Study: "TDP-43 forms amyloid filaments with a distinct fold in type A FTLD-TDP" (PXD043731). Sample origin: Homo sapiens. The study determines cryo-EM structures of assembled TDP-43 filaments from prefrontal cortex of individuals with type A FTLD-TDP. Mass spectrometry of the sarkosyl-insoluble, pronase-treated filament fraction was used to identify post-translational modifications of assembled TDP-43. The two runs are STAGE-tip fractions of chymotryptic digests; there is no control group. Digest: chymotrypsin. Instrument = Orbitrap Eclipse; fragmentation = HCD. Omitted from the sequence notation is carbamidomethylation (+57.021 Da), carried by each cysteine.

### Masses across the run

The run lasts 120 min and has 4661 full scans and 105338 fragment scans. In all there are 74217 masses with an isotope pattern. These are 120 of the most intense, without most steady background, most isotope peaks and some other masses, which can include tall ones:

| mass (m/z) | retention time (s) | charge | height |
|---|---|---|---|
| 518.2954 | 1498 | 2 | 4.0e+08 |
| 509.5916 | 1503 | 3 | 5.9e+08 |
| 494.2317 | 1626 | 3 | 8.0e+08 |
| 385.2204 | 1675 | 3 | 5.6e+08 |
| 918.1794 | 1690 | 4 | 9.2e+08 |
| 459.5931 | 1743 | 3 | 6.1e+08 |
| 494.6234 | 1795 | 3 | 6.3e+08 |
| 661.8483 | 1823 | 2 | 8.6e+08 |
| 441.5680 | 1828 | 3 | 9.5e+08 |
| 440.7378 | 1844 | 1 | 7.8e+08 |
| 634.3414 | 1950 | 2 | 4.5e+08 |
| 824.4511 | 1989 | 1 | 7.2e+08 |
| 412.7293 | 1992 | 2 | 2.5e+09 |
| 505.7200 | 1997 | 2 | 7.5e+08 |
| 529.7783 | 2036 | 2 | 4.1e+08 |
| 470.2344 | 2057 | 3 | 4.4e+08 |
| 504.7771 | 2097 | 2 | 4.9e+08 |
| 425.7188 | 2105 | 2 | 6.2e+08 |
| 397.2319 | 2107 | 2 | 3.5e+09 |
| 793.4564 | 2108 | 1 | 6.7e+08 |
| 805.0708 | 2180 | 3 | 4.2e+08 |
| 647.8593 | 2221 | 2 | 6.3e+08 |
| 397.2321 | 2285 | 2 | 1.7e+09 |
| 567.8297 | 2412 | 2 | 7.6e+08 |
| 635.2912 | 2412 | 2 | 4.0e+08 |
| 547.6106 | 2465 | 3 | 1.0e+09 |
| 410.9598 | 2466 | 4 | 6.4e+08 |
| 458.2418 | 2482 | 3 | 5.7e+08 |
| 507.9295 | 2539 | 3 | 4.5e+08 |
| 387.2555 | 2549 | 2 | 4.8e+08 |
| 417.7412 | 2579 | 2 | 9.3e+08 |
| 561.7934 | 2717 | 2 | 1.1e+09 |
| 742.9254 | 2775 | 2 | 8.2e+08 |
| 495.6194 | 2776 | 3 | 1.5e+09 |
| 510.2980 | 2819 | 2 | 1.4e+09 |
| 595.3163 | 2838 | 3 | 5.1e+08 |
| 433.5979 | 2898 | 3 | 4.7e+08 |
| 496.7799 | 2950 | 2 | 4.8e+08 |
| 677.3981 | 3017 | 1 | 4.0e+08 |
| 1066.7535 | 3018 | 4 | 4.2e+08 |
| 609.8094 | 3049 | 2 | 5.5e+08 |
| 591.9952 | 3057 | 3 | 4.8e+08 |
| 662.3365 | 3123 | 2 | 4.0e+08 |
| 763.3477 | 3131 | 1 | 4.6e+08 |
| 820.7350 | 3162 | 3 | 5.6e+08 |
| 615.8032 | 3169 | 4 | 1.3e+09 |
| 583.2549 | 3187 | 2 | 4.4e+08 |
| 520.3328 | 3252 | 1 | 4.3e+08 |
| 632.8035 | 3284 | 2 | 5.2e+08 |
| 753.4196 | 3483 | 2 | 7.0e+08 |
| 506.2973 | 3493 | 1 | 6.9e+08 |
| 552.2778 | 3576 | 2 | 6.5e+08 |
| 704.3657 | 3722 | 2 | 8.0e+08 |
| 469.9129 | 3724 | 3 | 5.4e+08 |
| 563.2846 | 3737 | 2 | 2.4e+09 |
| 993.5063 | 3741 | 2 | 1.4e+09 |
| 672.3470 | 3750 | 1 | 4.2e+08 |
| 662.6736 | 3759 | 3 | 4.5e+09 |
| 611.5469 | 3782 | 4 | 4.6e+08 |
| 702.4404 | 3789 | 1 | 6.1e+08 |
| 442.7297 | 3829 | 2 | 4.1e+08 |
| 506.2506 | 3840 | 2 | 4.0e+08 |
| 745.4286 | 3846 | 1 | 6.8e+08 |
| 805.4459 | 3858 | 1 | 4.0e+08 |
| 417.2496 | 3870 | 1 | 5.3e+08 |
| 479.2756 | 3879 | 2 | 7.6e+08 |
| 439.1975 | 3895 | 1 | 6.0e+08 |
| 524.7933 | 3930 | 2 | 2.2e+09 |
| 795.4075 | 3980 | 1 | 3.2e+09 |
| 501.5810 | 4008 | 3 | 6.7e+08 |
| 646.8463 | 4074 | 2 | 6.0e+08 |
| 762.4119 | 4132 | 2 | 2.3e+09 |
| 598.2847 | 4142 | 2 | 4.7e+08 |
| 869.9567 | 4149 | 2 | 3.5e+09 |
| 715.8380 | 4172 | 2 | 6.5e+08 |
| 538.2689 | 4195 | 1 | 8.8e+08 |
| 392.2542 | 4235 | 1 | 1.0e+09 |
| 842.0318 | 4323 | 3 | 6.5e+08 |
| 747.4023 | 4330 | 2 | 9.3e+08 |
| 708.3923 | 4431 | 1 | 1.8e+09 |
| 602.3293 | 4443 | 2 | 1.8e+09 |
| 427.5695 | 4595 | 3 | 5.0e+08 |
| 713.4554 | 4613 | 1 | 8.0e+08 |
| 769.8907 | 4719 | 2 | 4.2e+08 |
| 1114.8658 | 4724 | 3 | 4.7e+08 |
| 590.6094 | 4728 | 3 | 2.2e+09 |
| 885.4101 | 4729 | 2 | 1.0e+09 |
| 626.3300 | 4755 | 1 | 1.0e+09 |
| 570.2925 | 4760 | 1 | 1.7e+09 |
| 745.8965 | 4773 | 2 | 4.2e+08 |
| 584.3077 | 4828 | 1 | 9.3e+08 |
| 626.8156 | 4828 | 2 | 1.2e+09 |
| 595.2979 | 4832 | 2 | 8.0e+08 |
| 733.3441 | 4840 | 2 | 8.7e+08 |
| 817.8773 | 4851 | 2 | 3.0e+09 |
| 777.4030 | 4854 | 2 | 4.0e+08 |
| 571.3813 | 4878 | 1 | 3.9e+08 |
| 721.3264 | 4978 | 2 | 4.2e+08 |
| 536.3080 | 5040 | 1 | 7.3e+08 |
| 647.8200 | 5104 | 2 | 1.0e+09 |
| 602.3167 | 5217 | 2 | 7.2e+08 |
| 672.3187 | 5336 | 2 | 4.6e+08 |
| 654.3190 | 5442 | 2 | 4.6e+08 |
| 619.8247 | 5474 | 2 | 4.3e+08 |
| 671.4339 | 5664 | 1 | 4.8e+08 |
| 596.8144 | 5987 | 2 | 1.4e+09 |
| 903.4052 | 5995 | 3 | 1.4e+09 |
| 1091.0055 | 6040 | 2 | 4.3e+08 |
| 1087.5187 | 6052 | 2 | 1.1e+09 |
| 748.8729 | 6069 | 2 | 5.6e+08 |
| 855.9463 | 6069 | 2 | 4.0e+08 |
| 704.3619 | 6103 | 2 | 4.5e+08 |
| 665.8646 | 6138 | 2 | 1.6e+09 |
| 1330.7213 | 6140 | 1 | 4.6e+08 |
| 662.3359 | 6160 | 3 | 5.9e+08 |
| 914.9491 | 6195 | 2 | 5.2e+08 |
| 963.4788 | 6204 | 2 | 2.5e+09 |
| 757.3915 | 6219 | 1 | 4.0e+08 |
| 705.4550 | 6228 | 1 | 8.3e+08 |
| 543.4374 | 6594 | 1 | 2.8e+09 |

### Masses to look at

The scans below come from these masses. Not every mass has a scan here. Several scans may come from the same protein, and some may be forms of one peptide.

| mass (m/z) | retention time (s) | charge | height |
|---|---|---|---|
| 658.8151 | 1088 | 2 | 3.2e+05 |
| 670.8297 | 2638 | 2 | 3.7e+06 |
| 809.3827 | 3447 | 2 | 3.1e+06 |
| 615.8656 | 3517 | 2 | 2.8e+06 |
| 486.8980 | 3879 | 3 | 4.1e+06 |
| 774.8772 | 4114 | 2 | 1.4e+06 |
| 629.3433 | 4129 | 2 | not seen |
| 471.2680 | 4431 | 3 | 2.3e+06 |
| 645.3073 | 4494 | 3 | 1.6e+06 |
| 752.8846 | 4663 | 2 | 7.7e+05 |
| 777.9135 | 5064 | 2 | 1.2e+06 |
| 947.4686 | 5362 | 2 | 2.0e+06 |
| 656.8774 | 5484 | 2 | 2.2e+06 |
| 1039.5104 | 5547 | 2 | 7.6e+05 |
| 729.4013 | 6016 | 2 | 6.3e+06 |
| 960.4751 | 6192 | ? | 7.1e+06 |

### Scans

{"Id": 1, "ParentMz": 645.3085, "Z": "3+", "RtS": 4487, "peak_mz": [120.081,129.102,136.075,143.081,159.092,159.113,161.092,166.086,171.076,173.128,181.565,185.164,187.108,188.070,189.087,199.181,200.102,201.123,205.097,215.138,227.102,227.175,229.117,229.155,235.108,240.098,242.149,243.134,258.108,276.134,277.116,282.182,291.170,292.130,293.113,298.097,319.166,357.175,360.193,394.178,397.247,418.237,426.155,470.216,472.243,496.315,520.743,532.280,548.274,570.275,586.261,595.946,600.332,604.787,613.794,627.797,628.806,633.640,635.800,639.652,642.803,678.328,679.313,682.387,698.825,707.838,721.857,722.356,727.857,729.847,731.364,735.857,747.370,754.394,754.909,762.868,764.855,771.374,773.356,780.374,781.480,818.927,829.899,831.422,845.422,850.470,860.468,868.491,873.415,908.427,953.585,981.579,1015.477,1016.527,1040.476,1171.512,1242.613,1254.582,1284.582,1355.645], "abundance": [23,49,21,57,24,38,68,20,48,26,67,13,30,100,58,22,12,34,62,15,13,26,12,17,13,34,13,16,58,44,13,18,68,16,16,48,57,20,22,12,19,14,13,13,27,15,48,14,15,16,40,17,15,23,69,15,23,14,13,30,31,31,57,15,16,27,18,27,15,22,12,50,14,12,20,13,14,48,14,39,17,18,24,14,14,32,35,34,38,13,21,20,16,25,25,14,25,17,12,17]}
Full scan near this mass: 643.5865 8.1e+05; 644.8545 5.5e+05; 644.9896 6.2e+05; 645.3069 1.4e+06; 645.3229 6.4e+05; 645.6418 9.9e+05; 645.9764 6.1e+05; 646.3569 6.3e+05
Best hit: STSVTSENLSRHDMLAW, confident, 99%
From: Microtubule-associated protein RP/EB family member 3 (MAPRE3, Q9UPY8)
Peak identities: y1 at 205.097, y2 at 276.134, y8 at 1015.477, y10 at 1242.613, y12^2+ at 729.847, y13^2+ at 780.374, y15^2+ at 873.415, b2 at 189.087, b13^2+ at 707.838, b14^2+ at 773.356, b15^2+ at 829.899, y13-H2O^2+ at 771.374, b2-H2O at 171.076, b3-H2O at 258.108, b4-H2O at 357.175, b13-H2O^2+ at 698.825, a2 at 161.092, imm W at 159.092

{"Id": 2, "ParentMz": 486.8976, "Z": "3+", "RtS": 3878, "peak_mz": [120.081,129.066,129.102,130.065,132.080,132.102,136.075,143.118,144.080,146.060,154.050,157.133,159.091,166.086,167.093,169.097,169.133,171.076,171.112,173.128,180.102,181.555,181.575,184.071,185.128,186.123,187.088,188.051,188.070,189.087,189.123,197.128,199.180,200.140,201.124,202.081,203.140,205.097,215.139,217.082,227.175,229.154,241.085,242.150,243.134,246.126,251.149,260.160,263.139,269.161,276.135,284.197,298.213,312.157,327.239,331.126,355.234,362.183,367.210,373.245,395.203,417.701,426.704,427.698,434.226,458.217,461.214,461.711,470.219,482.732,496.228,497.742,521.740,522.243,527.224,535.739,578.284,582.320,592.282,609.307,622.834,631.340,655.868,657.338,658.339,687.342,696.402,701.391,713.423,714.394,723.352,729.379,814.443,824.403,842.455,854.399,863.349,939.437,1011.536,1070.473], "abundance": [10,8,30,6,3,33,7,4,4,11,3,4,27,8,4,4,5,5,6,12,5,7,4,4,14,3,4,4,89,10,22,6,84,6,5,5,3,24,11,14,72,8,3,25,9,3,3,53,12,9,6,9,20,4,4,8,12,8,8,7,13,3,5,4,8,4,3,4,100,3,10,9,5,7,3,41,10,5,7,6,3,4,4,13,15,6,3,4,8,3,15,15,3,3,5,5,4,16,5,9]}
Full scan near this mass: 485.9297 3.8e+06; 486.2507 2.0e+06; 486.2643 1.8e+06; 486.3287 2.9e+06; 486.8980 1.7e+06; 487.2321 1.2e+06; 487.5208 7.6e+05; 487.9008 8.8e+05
Against scan 1, the neutral mass is about 475.23 Da lighter. Recurring here: scan 1's y1 and y2. Moved by the same mass, divided by the ion's charge: scan 1's b13^2+ to 470.219 (b8^2+ here), b14^2+ to 535.739 (b9^2+ here), b15^2+ to 592.282 (b10^2+ here).
Best hit: SENLSRHDMLAW, confident, 99%
From: Microtubule-associated protein RP/EB family member 3 (MAPRE3, Q9UPY8)
Peak identities: y1 at 205.097, y2 at 276.135, b2 at 217.082, b3 at 331.126, b6 at 687.342, b7 at 824.403, b8 at 939.437, b8^2+ at 470.219, b9 at 1070.473, b9^2+ at 535.739, b10^2+ at 592.282, y1-H2O at 187.088, b8-H2O^2+ at 461.214, b9-NH3^2+ at 527.224, a2 at 189.087, int(SRHD) at 496.228, imm W at 159.091, b8-H2O^2+ isotope at 461.711

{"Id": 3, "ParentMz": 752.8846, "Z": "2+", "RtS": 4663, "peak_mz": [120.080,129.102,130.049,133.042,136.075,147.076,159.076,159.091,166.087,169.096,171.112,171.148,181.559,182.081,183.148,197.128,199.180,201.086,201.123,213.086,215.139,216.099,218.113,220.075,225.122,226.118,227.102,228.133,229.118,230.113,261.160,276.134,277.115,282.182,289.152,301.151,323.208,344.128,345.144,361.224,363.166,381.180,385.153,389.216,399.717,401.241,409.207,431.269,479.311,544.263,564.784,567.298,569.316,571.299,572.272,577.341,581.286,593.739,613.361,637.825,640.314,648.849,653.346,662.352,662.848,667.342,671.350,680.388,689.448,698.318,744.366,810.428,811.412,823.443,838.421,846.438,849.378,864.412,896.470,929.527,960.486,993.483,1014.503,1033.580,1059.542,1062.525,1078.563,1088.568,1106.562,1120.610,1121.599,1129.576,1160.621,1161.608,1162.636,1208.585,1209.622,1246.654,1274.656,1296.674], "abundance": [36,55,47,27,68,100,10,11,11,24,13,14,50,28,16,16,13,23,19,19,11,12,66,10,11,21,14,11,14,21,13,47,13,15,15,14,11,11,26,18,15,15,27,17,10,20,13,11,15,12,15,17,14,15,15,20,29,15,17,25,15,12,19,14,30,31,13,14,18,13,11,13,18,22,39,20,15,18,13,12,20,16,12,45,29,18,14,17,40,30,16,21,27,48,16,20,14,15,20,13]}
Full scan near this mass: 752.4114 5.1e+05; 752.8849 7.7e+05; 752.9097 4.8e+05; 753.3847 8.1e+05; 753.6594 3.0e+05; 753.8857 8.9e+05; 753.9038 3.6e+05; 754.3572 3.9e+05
Best hit: [Gln->pyro-Glu]-QLCSPIRPPKYY, confident, 99%
From: Prolyl endopeptidase-like (PREPL, Q4J6C6)
Peak identities: y1 at 182.081, y2 at 345.144, y5 at 667.342, y6 at 823.443, y8 at 1033.580, y9 at 1120.610, b2 at 225.122, b3 at 385.153, b7 at 838.421, b10 at 1160.621, b11^2+ at 662.352, b11-H2O^2+ at 653.346, a2 at 197.128, a7 at 810.428, prec-NH3^2+ at 744.366, imm C(cam) at 133.042, imm Y at 136.075

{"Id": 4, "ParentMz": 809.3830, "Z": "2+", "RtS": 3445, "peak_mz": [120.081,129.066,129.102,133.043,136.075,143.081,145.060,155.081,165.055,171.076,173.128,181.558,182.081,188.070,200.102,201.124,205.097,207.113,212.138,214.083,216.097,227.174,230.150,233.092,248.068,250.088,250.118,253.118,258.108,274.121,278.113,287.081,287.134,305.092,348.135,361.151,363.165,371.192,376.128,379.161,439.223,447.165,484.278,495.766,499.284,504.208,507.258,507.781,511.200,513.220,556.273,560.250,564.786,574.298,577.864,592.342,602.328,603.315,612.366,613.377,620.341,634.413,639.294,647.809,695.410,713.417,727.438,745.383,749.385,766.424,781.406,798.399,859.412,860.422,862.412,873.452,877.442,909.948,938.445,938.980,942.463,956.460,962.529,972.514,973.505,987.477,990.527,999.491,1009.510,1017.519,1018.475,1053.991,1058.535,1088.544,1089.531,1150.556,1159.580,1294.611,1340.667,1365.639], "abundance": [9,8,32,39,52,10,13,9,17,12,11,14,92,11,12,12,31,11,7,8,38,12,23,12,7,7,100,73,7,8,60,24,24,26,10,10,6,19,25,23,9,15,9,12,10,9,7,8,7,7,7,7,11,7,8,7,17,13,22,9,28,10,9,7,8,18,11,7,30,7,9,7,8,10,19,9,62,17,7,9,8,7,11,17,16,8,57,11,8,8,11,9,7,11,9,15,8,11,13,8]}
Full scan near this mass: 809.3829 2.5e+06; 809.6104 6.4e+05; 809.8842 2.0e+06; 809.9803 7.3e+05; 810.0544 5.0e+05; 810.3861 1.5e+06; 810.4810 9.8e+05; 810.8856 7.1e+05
Best hit: NYTKIEQLCSGAAY, confident, 99%
From: Microtubule-associated protein RP/EB family member 3 (MAPRE3, Q9UPY8)
Peak identities: y1 at 182.081, y2 at 253.118, b2 at 278.113, b3 at 379.161, b4 at 507.258, b5 at 620.341, b6 at 749.385, b7 at 877.442, b7^2+ at 439.223, b8 at 990.527, b8^2+ at 495.766, b9 at 1150.556, b11 at 1294.611, b11^2+ at 647.809, b12 at 1365.639, y4-H2O at 363.165, b3-H2O at 361.151, b5-H2O at 602.328, b5-NH3 at 603.315, b7-NH3 at 860.422, b8-H2O at 972.514, b8-NH3 at 973.505, b11-NH3^2+ at 639.294, a2 at 250.118, a5 at 592.342, a8 at 962.529, int(GA) at 129.066, int(AA) at 143.081, int(SG) at 145.060, int(GAA) at 200.102, int(TK-H2O) at 212.138, int(SGA) at 216.097, int(TK) at 230.150, int(CS) at 248.068, int(EQ) at 258.108, int(LC) at 274.121, int(CSG-H2O) at 287.081, int(SGAA) at 287.134, int(CSG) at 305.092, int(IEQ) at 371.192, int(CSGA) at 376.128, int(IEQL) at 484.278, int(KIEQ) at 499.284, imm C(cam) at 133.043, imm Y at 136.075

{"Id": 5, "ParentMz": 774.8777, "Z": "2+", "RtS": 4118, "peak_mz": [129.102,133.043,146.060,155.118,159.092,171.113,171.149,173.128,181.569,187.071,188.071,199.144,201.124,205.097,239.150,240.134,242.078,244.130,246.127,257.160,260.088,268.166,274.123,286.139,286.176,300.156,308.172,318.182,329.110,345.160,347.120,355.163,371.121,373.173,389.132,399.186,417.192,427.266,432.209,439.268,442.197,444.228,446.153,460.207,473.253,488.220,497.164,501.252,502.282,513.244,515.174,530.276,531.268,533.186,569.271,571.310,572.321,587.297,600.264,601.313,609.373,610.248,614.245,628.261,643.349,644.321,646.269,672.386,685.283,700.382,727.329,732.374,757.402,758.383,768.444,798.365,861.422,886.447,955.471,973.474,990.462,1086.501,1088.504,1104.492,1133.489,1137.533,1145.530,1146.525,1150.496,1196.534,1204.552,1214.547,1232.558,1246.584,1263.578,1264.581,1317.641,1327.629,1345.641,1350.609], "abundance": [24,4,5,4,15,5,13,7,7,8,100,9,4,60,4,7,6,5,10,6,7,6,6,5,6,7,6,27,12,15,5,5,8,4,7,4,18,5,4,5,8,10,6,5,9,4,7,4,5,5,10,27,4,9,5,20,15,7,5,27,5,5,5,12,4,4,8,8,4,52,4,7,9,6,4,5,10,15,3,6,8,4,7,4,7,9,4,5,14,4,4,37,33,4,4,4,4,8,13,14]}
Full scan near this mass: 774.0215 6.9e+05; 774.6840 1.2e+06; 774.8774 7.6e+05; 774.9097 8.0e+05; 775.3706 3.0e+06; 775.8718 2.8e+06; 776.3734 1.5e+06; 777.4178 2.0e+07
Best hit: VVSLCEENASRVW, confident, 99%
From: NACHT and WD repeat domain-containing protein 2 (NWD2, Q9ULI1)
Peak identities: y1 at 205.097, y6 at 732.374, y7 at 861.422, y8 at 990.462, y9 at 1150.496, y10 at 1263.578, y11 at 1350.609, b2 at 199.144, b3 at 286.176, y4-NH3 at 530.276, y5-NH3 at 601.313, b3-H2O at 268.166, b12-NH3 at 1327.629, a2 at 171.149, imm C(cam) at 133.043, imm W at 159.092, y10 isotope at 1264.581
Probably co-isolated: GAKCIAVGESDGSIW (2+), giving b3 at 257.160, y2 at 318.182, b4 at 417.192, b7 at 700.382, b8 at 757.402, b9 at 886.447, b10 at 973.474, b11 at 1088.504, b12 at 1145.530, b13 at 1232.558, b14 at 1345.641

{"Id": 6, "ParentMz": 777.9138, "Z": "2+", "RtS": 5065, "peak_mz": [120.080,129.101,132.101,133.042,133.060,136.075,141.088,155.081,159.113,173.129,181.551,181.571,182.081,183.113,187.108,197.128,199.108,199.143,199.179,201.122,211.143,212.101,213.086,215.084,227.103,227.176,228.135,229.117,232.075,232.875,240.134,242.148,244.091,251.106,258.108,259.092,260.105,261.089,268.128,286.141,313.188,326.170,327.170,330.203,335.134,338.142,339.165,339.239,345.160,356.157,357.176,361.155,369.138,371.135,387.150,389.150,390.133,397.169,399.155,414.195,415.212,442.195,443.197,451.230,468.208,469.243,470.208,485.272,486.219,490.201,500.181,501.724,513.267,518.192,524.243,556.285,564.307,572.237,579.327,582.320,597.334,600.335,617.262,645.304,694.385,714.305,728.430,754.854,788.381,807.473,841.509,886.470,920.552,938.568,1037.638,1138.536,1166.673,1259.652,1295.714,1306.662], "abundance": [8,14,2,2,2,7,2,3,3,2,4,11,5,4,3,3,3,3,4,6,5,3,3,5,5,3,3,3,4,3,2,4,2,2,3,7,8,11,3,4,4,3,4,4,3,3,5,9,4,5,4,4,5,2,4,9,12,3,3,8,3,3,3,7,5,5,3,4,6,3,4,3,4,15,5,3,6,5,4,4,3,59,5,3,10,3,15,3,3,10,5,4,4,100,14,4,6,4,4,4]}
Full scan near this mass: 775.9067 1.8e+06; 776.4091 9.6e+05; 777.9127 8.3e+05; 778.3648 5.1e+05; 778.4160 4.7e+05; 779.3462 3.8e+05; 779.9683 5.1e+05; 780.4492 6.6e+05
Best hit: GAMEEVPLKPGGGSIL, confident, 99%
From: E3 ubiquitin-protein ligase HACE1 (HACE1, Q8IYU2)
Peak identities: y1 at 132.101, y7 at 600.335, y8 at 728.430, y9 at 841.509, y10 at 938.568, y11 at 1037.638, y12 at 1166.673, y13 at 1295.714, b3 at 260.105, b4 at 389.150, b5 at 518.192, b6 at 617.262, b7 at 714.305, y2-H2O at 227.176, y6-H2O at 485.272, y7-H2O at 582.320, y10-H2O at 920.552, b4-H2O at 371.135, b5-H2O at 500.181, b9-H2O^2+ at 469.243, a4 at 361.155, int(PG) at 155.081, int(SI-CO) at 173.129, int(SI-H2O) at 183.113, int(VP) at 197.128, int(SI) at 201.122, int(PL) at 211.143, int(PGG) at 212.101, int(EV) at 229.117, int(EE) at 259.092, int(ME) at 261.089, int(EVP) at 326.170, int(PLK) at 339.239, int(PGGGS) at 356.157, int(MEE) at 390.133

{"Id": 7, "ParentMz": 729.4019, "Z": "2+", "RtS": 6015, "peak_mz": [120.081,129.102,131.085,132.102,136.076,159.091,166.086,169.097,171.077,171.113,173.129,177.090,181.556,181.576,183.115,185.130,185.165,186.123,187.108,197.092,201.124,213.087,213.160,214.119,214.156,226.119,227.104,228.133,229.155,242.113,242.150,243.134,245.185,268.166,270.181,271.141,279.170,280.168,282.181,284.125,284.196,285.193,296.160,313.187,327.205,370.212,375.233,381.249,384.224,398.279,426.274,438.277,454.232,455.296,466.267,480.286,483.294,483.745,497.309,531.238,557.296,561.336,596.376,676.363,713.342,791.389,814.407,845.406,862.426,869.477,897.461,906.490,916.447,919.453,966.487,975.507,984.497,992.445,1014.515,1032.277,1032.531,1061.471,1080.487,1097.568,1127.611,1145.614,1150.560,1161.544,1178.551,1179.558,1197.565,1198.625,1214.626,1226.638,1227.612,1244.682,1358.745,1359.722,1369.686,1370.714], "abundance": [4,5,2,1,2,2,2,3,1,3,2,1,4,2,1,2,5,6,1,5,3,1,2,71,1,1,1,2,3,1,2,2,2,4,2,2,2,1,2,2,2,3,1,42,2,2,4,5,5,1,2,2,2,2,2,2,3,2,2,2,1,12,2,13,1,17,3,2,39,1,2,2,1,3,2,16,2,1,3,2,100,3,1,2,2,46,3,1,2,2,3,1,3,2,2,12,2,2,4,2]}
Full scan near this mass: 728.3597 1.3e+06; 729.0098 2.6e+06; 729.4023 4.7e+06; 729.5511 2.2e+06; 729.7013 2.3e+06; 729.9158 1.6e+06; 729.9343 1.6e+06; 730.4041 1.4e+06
Best hit: VNVIGLADDSVRSL, confident, 99%
From: Prolyl endopeptidase-like (PREPL, Q4J6C6)
Peak identities: y1 at 132.102, y3 at 375.233, y5 at 561.336, y6 at 676.363, y7 at 791.389, y8 at 862.426, y9 at 975.507, y10 at 1032.531, y11 at 1145.614, y12 at 1244.682, b2 at 214.119, b3 at 313.187, b4 at 426.274, b5 at 483.294, b6 at 596.376, b9 at 897.461, b10 at 984.497, y2-H2O at 201.124, y8-NH3 at 845.406, y10-H2O at 1014.515, y11-H2O at 1127.611, b2-NH3 at 197.092, b3-NH3 at 296.160, b5-NH3 at 466.267, b10-H2O at 966.487, a2 at 186.123, a3 at 285.193, a5 at 455.296, a9 at 869.477, int(SV-H2O) at 169.097, int(IG) at 171.113, int(LA) at 185.130, int(VI-CO) at 185.165, int(SV) at 187.108, int(VI) at 213.160, int(GLA) at 242.150, int(VIG) at 270.181, int(IGL) at 284.196, int(NVI) at 327.205, int(NVIG) at 384.224

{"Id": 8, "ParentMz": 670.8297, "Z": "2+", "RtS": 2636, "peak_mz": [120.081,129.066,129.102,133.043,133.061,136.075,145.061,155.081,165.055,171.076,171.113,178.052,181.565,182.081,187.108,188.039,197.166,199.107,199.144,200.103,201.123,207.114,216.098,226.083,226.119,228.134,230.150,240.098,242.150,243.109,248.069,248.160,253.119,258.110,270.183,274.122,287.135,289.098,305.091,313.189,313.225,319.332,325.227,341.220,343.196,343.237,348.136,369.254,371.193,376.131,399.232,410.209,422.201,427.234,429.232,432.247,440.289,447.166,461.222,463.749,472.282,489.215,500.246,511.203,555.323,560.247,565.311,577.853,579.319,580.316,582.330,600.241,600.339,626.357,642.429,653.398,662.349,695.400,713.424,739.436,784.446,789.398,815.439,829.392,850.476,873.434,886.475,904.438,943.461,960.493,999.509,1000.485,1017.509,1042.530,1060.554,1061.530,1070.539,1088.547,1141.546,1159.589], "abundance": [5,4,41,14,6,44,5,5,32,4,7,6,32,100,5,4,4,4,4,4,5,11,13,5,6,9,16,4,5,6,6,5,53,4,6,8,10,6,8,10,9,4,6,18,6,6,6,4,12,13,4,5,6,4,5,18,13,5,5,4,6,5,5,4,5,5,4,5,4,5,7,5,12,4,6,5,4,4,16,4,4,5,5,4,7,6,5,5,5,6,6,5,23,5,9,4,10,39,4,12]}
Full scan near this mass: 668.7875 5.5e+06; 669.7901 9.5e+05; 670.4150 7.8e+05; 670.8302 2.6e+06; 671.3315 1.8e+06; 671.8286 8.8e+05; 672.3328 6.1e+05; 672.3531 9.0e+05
Against scan 4, the neutral mass is about 277.11 Da lighter. The peaks in common include that scan's y1 and y2. Moved by the same mass: scan 4's b4 to 230.150 (b2 here), b5 to 343.237 (b3 here), b6 to 472.282 (b4 here), b7 to 600.339 (b5 here), b8 to 713.424 (b6 here).
Best hit: TKIEQLCSGAAY, confident, 99%
From: Microtubule-associated protein RP/EB family member 3 (MAPRE3, Q9UPY8) (or a close relative)
Peak identities: y1 at 182.081, y2 at 253.119, b2 at 230.150, b3 at 343.237, b4 at 472.282, b5 at 600.339, b6 at 713.424, b8 at 960.493, b9 at 1017.509, b10 at 1088.547, b11 at 1159.589, b3-H2O at 325.227, b5-H2O at 582.330, b6-H2O at 695.400, b8-NH3 at 943.461, b9-H2O at 999.509, b9-NH3 at 1000.485, b9-H2O^2+ at 500.246, b10-H2O at 1070.539, a10 at 1060.554, int(GA) at 129.066, int(SG) at 145.061, int(GAA) at 200.103, int(SGA) at 216.098, int(EQ-H2O) at 240.098, int(QL) at 242.150, int(EQ) at 258.110, int(LC) at 274.122, int(SGAA) at 287.135, int(CSG) at 305.091, int(IEQ) at 371.193, int(CSGA) at 376.131, int(QLCS) at 489.215, imm C(cam) at 133.043, imm Y at 136.075

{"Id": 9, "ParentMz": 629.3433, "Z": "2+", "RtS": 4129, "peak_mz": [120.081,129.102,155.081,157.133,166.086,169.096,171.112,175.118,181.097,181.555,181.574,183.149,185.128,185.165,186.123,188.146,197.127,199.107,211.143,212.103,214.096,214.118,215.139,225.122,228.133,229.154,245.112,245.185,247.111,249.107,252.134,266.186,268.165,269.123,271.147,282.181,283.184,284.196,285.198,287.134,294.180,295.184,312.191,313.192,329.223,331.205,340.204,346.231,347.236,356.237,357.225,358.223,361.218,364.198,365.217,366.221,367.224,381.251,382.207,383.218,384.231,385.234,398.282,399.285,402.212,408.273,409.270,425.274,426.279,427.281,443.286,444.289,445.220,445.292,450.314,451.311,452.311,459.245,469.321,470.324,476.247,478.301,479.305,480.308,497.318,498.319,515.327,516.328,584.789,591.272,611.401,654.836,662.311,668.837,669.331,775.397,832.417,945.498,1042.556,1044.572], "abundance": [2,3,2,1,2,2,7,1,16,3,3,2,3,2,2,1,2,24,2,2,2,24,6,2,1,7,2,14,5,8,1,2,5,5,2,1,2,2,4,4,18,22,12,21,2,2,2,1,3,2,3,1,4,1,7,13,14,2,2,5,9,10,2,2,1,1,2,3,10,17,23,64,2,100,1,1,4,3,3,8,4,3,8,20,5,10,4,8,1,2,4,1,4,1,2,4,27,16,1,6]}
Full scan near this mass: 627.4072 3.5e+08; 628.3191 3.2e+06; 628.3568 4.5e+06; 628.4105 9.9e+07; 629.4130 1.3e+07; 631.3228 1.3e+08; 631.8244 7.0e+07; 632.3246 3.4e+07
Against scan 7, this peptide measures about 200.12 Da lighter. Recurring here: that scan's b2, b3 and b4. Moved by the same mass: that scan's y3 to 175.118 (y1 here), y5 to 361.218 (y3 here), y6 to 476.247 (y4 here), y7 to 591.272 (y5 here), y8 to 662.311 (y6 here).
Best hit: VNVIGLADDSVR, confident, 99%
From: Prolyl endopeptidase-like (PREPL, Q4J6C6)
Peak identities: y1 at 175.118, y3 at 361.218, y4 at 476.247, y5 at 591.272, y6 at 662.311, y7 at 775.397, y8 at 832.417, y9 at 945.498, y10 at 1044.572, b2 at 214.118, b3 at 313.192, b4 at 426.279, a2 at 186.123, a3 at 285.198

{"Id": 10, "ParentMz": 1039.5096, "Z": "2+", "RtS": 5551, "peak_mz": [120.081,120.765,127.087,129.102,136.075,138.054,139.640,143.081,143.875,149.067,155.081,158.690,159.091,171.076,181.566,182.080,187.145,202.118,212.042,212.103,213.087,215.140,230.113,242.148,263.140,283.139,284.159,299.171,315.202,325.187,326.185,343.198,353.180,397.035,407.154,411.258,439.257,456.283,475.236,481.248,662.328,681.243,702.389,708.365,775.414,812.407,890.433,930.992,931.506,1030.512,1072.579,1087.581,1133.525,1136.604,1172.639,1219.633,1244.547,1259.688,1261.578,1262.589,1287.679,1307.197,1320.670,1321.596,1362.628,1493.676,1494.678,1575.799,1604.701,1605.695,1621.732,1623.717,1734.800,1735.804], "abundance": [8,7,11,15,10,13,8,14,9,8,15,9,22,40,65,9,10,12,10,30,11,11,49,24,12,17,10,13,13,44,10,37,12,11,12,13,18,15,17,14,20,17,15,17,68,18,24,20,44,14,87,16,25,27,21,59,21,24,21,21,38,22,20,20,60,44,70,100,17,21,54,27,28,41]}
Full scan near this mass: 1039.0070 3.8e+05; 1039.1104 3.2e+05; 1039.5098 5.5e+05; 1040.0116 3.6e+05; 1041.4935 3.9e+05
Best hit: QTIIQMTQNEDLRENML via the M+1 peak, confident, 99%
From: E3 ubiquitin-protein ligase HACE1 (HACE1, Q8IYU2)
Peak identities: y2 at 263.140, y5 at 662.328, y6 at 775.414, y7 at 890.433, y9 at 1133.525, y10 at 1261.578, y11 at 1362.628, y12 at 1493.676, y13 at 1621.732, y14 at 1734.800, b2 at 230.113, b3 at 343.198, b4 at 456.283, y10-NH3 at 1244.547, y13-NH3 at 1604.701, b2-H2O at 212.103, b2-NH3 at 213.087, b3-H2O at 325.187, b4-NH3 at 439.257, a2 at 202.118, a3 at 315.202, y10 isotope at 1262.589, y12 isotope at 1494.678, y13-NH3 isotope at 1605.695, y14 isotope at 1735.804

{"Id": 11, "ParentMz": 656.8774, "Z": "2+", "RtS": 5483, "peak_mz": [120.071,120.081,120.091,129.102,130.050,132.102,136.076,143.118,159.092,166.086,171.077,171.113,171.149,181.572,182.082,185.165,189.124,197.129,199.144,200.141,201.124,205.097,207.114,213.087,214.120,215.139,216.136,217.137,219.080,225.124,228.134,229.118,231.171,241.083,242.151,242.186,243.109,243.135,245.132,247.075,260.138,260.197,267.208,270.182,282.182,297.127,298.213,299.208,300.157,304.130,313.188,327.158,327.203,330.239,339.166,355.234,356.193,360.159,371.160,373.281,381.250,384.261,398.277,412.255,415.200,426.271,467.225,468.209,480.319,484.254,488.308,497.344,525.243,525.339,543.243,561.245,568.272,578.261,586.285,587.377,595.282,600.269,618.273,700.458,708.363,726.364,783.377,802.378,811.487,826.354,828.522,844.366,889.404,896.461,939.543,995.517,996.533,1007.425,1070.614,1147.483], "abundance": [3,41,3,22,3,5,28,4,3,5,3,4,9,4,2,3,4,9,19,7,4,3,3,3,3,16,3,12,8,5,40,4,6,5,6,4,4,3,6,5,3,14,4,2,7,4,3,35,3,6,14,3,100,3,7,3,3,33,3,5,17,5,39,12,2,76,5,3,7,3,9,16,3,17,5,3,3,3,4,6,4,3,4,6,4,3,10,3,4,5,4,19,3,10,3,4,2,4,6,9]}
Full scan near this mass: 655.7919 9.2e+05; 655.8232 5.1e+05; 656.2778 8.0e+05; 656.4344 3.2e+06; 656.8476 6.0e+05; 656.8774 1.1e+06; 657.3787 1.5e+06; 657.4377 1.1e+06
Best hit: ELNQQLVDLKL, fairly confident, 90%
From: Microtubule-associated protein RP/EB family member 3 (MAPRE3, Q9UPY8)
Peak identities: y1 at 132.102, y2 at 260.197, y3 at 373.281, y4 at 488.308, y5 at 587.377, y6 at 700.458, y7 at 828.522, y9 at 1070.614, b2 at 243.135, y2-H2O at 242.186, y7-NH3 at 811.487, y8-NH3 at 939.543, b2-H2O at 225.124, b3-H2O at 339.166, b4-H2O at 467.225, b4-NH3 at 468.209, b5-H2O at 595.282, b6-H2O at 708.363, a2 at 215.139

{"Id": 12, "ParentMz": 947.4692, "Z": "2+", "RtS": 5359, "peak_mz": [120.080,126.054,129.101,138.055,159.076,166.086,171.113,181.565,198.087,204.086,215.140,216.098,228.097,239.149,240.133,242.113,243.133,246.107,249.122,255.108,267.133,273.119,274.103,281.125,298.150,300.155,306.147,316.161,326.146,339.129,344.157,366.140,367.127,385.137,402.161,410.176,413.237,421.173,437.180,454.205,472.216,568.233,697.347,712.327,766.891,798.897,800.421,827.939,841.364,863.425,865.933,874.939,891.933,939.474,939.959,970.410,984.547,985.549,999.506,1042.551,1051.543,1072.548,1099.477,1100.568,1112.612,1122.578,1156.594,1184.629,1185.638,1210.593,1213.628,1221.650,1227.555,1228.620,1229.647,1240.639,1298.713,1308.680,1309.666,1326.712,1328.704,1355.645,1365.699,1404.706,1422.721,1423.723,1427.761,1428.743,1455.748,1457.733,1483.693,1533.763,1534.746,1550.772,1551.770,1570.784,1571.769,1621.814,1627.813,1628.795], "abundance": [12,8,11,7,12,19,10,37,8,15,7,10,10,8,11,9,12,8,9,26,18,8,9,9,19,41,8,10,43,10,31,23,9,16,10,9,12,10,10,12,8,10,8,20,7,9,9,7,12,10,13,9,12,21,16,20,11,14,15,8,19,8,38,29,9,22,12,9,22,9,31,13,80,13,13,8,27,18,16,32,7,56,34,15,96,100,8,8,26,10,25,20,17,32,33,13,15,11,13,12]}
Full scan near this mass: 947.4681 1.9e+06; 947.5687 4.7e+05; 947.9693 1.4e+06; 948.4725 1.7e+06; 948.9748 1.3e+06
Best hit: GGTGAQGGSVARTLLEDGTF, confident, 99%
From: NmrA-like family domain-containing protein 1 (NMRAL1, Q9HBL8)
Peak identities: y1 at 166.086, y2 at 267.133, y5 at 568.233, y9 at 1051.543, y10 at 1122.578, y11 at 1221.650, y12 at 1308.680, y13 at 1365.699, y14 at 1422.721, y15 at 1550.772, y16 at 1621.814, b3 at 216.098, b4 at 273.119, b5 at 344.157, b6 at 472.216, b12 at 999.506, b14 at 1213.628, b15 at 1326.712, b16 at 1455.748, b17 at 1570.784, b18 at 1627.813, y2-H2O at 249.122, y3-H2O at 306.147, y4-H2O at 421.173, y14-H2O at 1404.706, y15-NH3 at 1533.763, y15-H2O^2+ at 766.891, b3-H2O at 198.087, b4-H2O at 255.108, b5-H2O at 326.146, b6-H2O at 454.205, a5 at 316.161, a14 at 1185.638, a15 at 1298.713, a16 at 1427.761, int(DGT) at 274.103, imm F at 120.080, y14 isotope at 1423.723, y15 isotope at 1551.770

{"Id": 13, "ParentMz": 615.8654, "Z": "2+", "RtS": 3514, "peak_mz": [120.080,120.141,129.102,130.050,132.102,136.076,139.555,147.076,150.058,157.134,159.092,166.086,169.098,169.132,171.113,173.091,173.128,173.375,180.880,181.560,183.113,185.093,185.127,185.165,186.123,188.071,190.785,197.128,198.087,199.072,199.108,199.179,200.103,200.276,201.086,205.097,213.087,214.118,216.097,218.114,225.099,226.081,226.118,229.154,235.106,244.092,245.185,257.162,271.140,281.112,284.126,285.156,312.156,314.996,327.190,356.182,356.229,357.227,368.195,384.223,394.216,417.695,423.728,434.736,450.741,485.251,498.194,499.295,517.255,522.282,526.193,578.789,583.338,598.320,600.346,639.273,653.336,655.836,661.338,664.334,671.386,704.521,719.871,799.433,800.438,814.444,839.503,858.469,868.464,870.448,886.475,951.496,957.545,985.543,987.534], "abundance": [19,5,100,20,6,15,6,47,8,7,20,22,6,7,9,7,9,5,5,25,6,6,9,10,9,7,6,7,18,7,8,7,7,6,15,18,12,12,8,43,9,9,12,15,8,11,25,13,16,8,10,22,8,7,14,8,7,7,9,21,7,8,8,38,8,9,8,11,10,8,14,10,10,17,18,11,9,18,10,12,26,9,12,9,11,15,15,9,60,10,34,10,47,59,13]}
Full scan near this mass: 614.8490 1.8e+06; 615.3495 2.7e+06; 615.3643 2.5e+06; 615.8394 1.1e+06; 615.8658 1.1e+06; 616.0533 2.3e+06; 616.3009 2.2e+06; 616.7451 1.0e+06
Best hit: RQITTAQSVIL via the M+1 peak, confident, 99%
From: NACHT and WD repeat domain-containing protein 2 (NWD2, Q9ULI1)
Peak identities: y1 at 132.102, y2 at 245.185, b4 at 499.295, b5 at 600.346, b6 at 671.386, b7 at 799.433, b8 at 886.475, b9 at 985.543, b6-H2O^2+ at 327.190, b8-H2O at 868.464, b8-H2O^2+ at 434.736, a9 at 957.545, b7 isotope at 800.438

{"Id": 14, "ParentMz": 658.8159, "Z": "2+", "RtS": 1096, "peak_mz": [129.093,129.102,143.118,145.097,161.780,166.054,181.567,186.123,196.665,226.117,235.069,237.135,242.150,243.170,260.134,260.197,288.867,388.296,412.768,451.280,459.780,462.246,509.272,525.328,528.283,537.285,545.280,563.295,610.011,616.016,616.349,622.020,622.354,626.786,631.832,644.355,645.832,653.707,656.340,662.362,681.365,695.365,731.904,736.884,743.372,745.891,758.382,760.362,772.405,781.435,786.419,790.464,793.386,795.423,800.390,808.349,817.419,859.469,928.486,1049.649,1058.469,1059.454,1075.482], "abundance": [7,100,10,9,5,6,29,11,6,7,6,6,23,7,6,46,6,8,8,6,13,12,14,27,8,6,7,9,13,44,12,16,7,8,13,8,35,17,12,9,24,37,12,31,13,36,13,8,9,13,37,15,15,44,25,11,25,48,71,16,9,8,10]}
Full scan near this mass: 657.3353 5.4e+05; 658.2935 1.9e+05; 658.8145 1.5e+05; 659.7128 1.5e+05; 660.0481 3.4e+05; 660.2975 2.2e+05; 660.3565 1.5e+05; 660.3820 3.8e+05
Best hit: no confident match

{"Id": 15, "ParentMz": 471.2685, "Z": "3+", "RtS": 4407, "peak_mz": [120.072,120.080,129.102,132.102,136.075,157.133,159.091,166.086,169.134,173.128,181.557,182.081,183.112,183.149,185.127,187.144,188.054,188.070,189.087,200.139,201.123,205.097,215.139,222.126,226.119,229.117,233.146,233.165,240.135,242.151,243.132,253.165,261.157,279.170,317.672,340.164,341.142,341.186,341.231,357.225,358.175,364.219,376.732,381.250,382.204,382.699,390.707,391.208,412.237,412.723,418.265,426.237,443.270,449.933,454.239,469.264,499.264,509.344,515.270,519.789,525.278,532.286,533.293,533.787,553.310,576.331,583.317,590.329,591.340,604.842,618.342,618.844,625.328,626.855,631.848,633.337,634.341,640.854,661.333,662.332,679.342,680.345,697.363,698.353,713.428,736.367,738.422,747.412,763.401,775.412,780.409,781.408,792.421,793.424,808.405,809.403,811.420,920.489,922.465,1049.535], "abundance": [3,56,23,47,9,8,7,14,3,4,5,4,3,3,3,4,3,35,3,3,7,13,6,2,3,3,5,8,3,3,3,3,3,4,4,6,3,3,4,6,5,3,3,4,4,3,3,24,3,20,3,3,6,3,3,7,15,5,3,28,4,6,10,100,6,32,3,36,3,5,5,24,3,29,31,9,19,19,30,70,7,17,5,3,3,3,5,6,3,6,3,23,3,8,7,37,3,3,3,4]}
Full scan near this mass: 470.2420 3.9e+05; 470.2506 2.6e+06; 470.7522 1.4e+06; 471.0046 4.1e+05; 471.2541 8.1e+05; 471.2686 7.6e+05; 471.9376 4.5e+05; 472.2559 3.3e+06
Best hit: ALRPDRDIELTL, confident, 99%
From: NmrA-like family domain-containing protein 1 (NMRAL1, Q9HBL8)
Peak identities: y1 at 132.102, b2 at 185.127, b3 at 341.231, b5 at 553.310, b7^2+ at 412.723, b8^2+ at 469.264, b9^2+ at 533.787, b10^2+ at 590.329, b11^2+ at 640.854, y2-H2O at 215.139, b8-NH3 at 920.489, b9-NH3 at 1049.535, b9-NH3^2+ at 525.278, b11-H2O^2+ at 631.848, a2 at 157.133

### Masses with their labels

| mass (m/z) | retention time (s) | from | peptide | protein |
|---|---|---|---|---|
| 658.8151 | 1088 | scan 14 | unknown | - |
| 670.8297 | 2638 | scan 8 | TKIEQLCSGAAY | MAPRE3 (or a close relative) |
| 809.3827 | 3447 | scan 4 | NYTKIEQLCSGAAY | MAPRE3 |
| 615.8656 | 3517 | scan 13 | RQITTAQSVIL via the M+1 peak | NWD2 |
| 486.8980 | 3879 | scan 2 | SENLSRHDMLAW | MAPRE3 |
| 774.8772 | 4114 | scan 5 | VVSLCEENASRVW | NWD2 |
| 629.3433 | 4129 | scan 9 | VNVIGLADDSVR | PREPL |
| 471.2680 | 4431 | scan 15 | ALRPDRDIELTL | NMRAL1 |
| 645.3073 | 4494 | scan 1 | STSVTSENLSRHDMLAW | MAPRE3 |
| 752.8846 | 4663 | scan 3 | [Gln->pyro-Glu]-QLCSPIRPPKYY | PREPL |
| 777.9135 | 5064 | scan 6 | GAMEEVPLKPGGGSIL | HACE1 |
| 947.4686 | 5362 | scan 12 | GGTGAQGGSVARTLLEDGTF | NMRAL1 |
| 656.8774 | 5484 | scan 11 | ELNQQLVDLKL | MAPRE3 |
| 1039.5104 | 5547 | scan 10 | QTIIQMTQNEDLRENML via the M+1 peak | HACE1 |
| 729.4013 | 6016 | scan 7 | VNVIGLADDSVRSL | PREPL |
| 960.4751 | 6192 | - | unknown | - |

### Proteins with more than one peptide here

- Scans 1, 2, 4, 8 and 11: 5 peptides of Microtubule-associated protein RP/EB family member 3 (MAPRE3, Q9UPY8). These scans cover residues 7-23, 31-44 and 204-214 of its 281 residues. 1 of the peptides could also come from a close relative.
- Scans 3, 7 and 9: 3 peptides of Prolyl endopeptidase-like (PREPL, Q4J6C6). These scans cover residues 371-384 and 407-418 of its 727 residues.
- Scans 5 and 13: 2 peptides of NACHT and WD repeat domain-containing protein 2 (NWD2, Q9ULI1). These scans cover residues 1003-1013 and 1412-1424 of its 1742 residues.
- Scans 6 and 10: 2 peptides of E3 ubiquitin-protein ligase HACE1 (HACE1, Q8IYU2). These scans cover residues 257-273 and 716-731 of its 909 residues.
- Scans 12 and 15: 2 peptides of NmrA-like family domain-containing protein 1 (NMRAL1, Q9HBL8). These scans cover residues 11-30 and 265-276 of its 299 residues.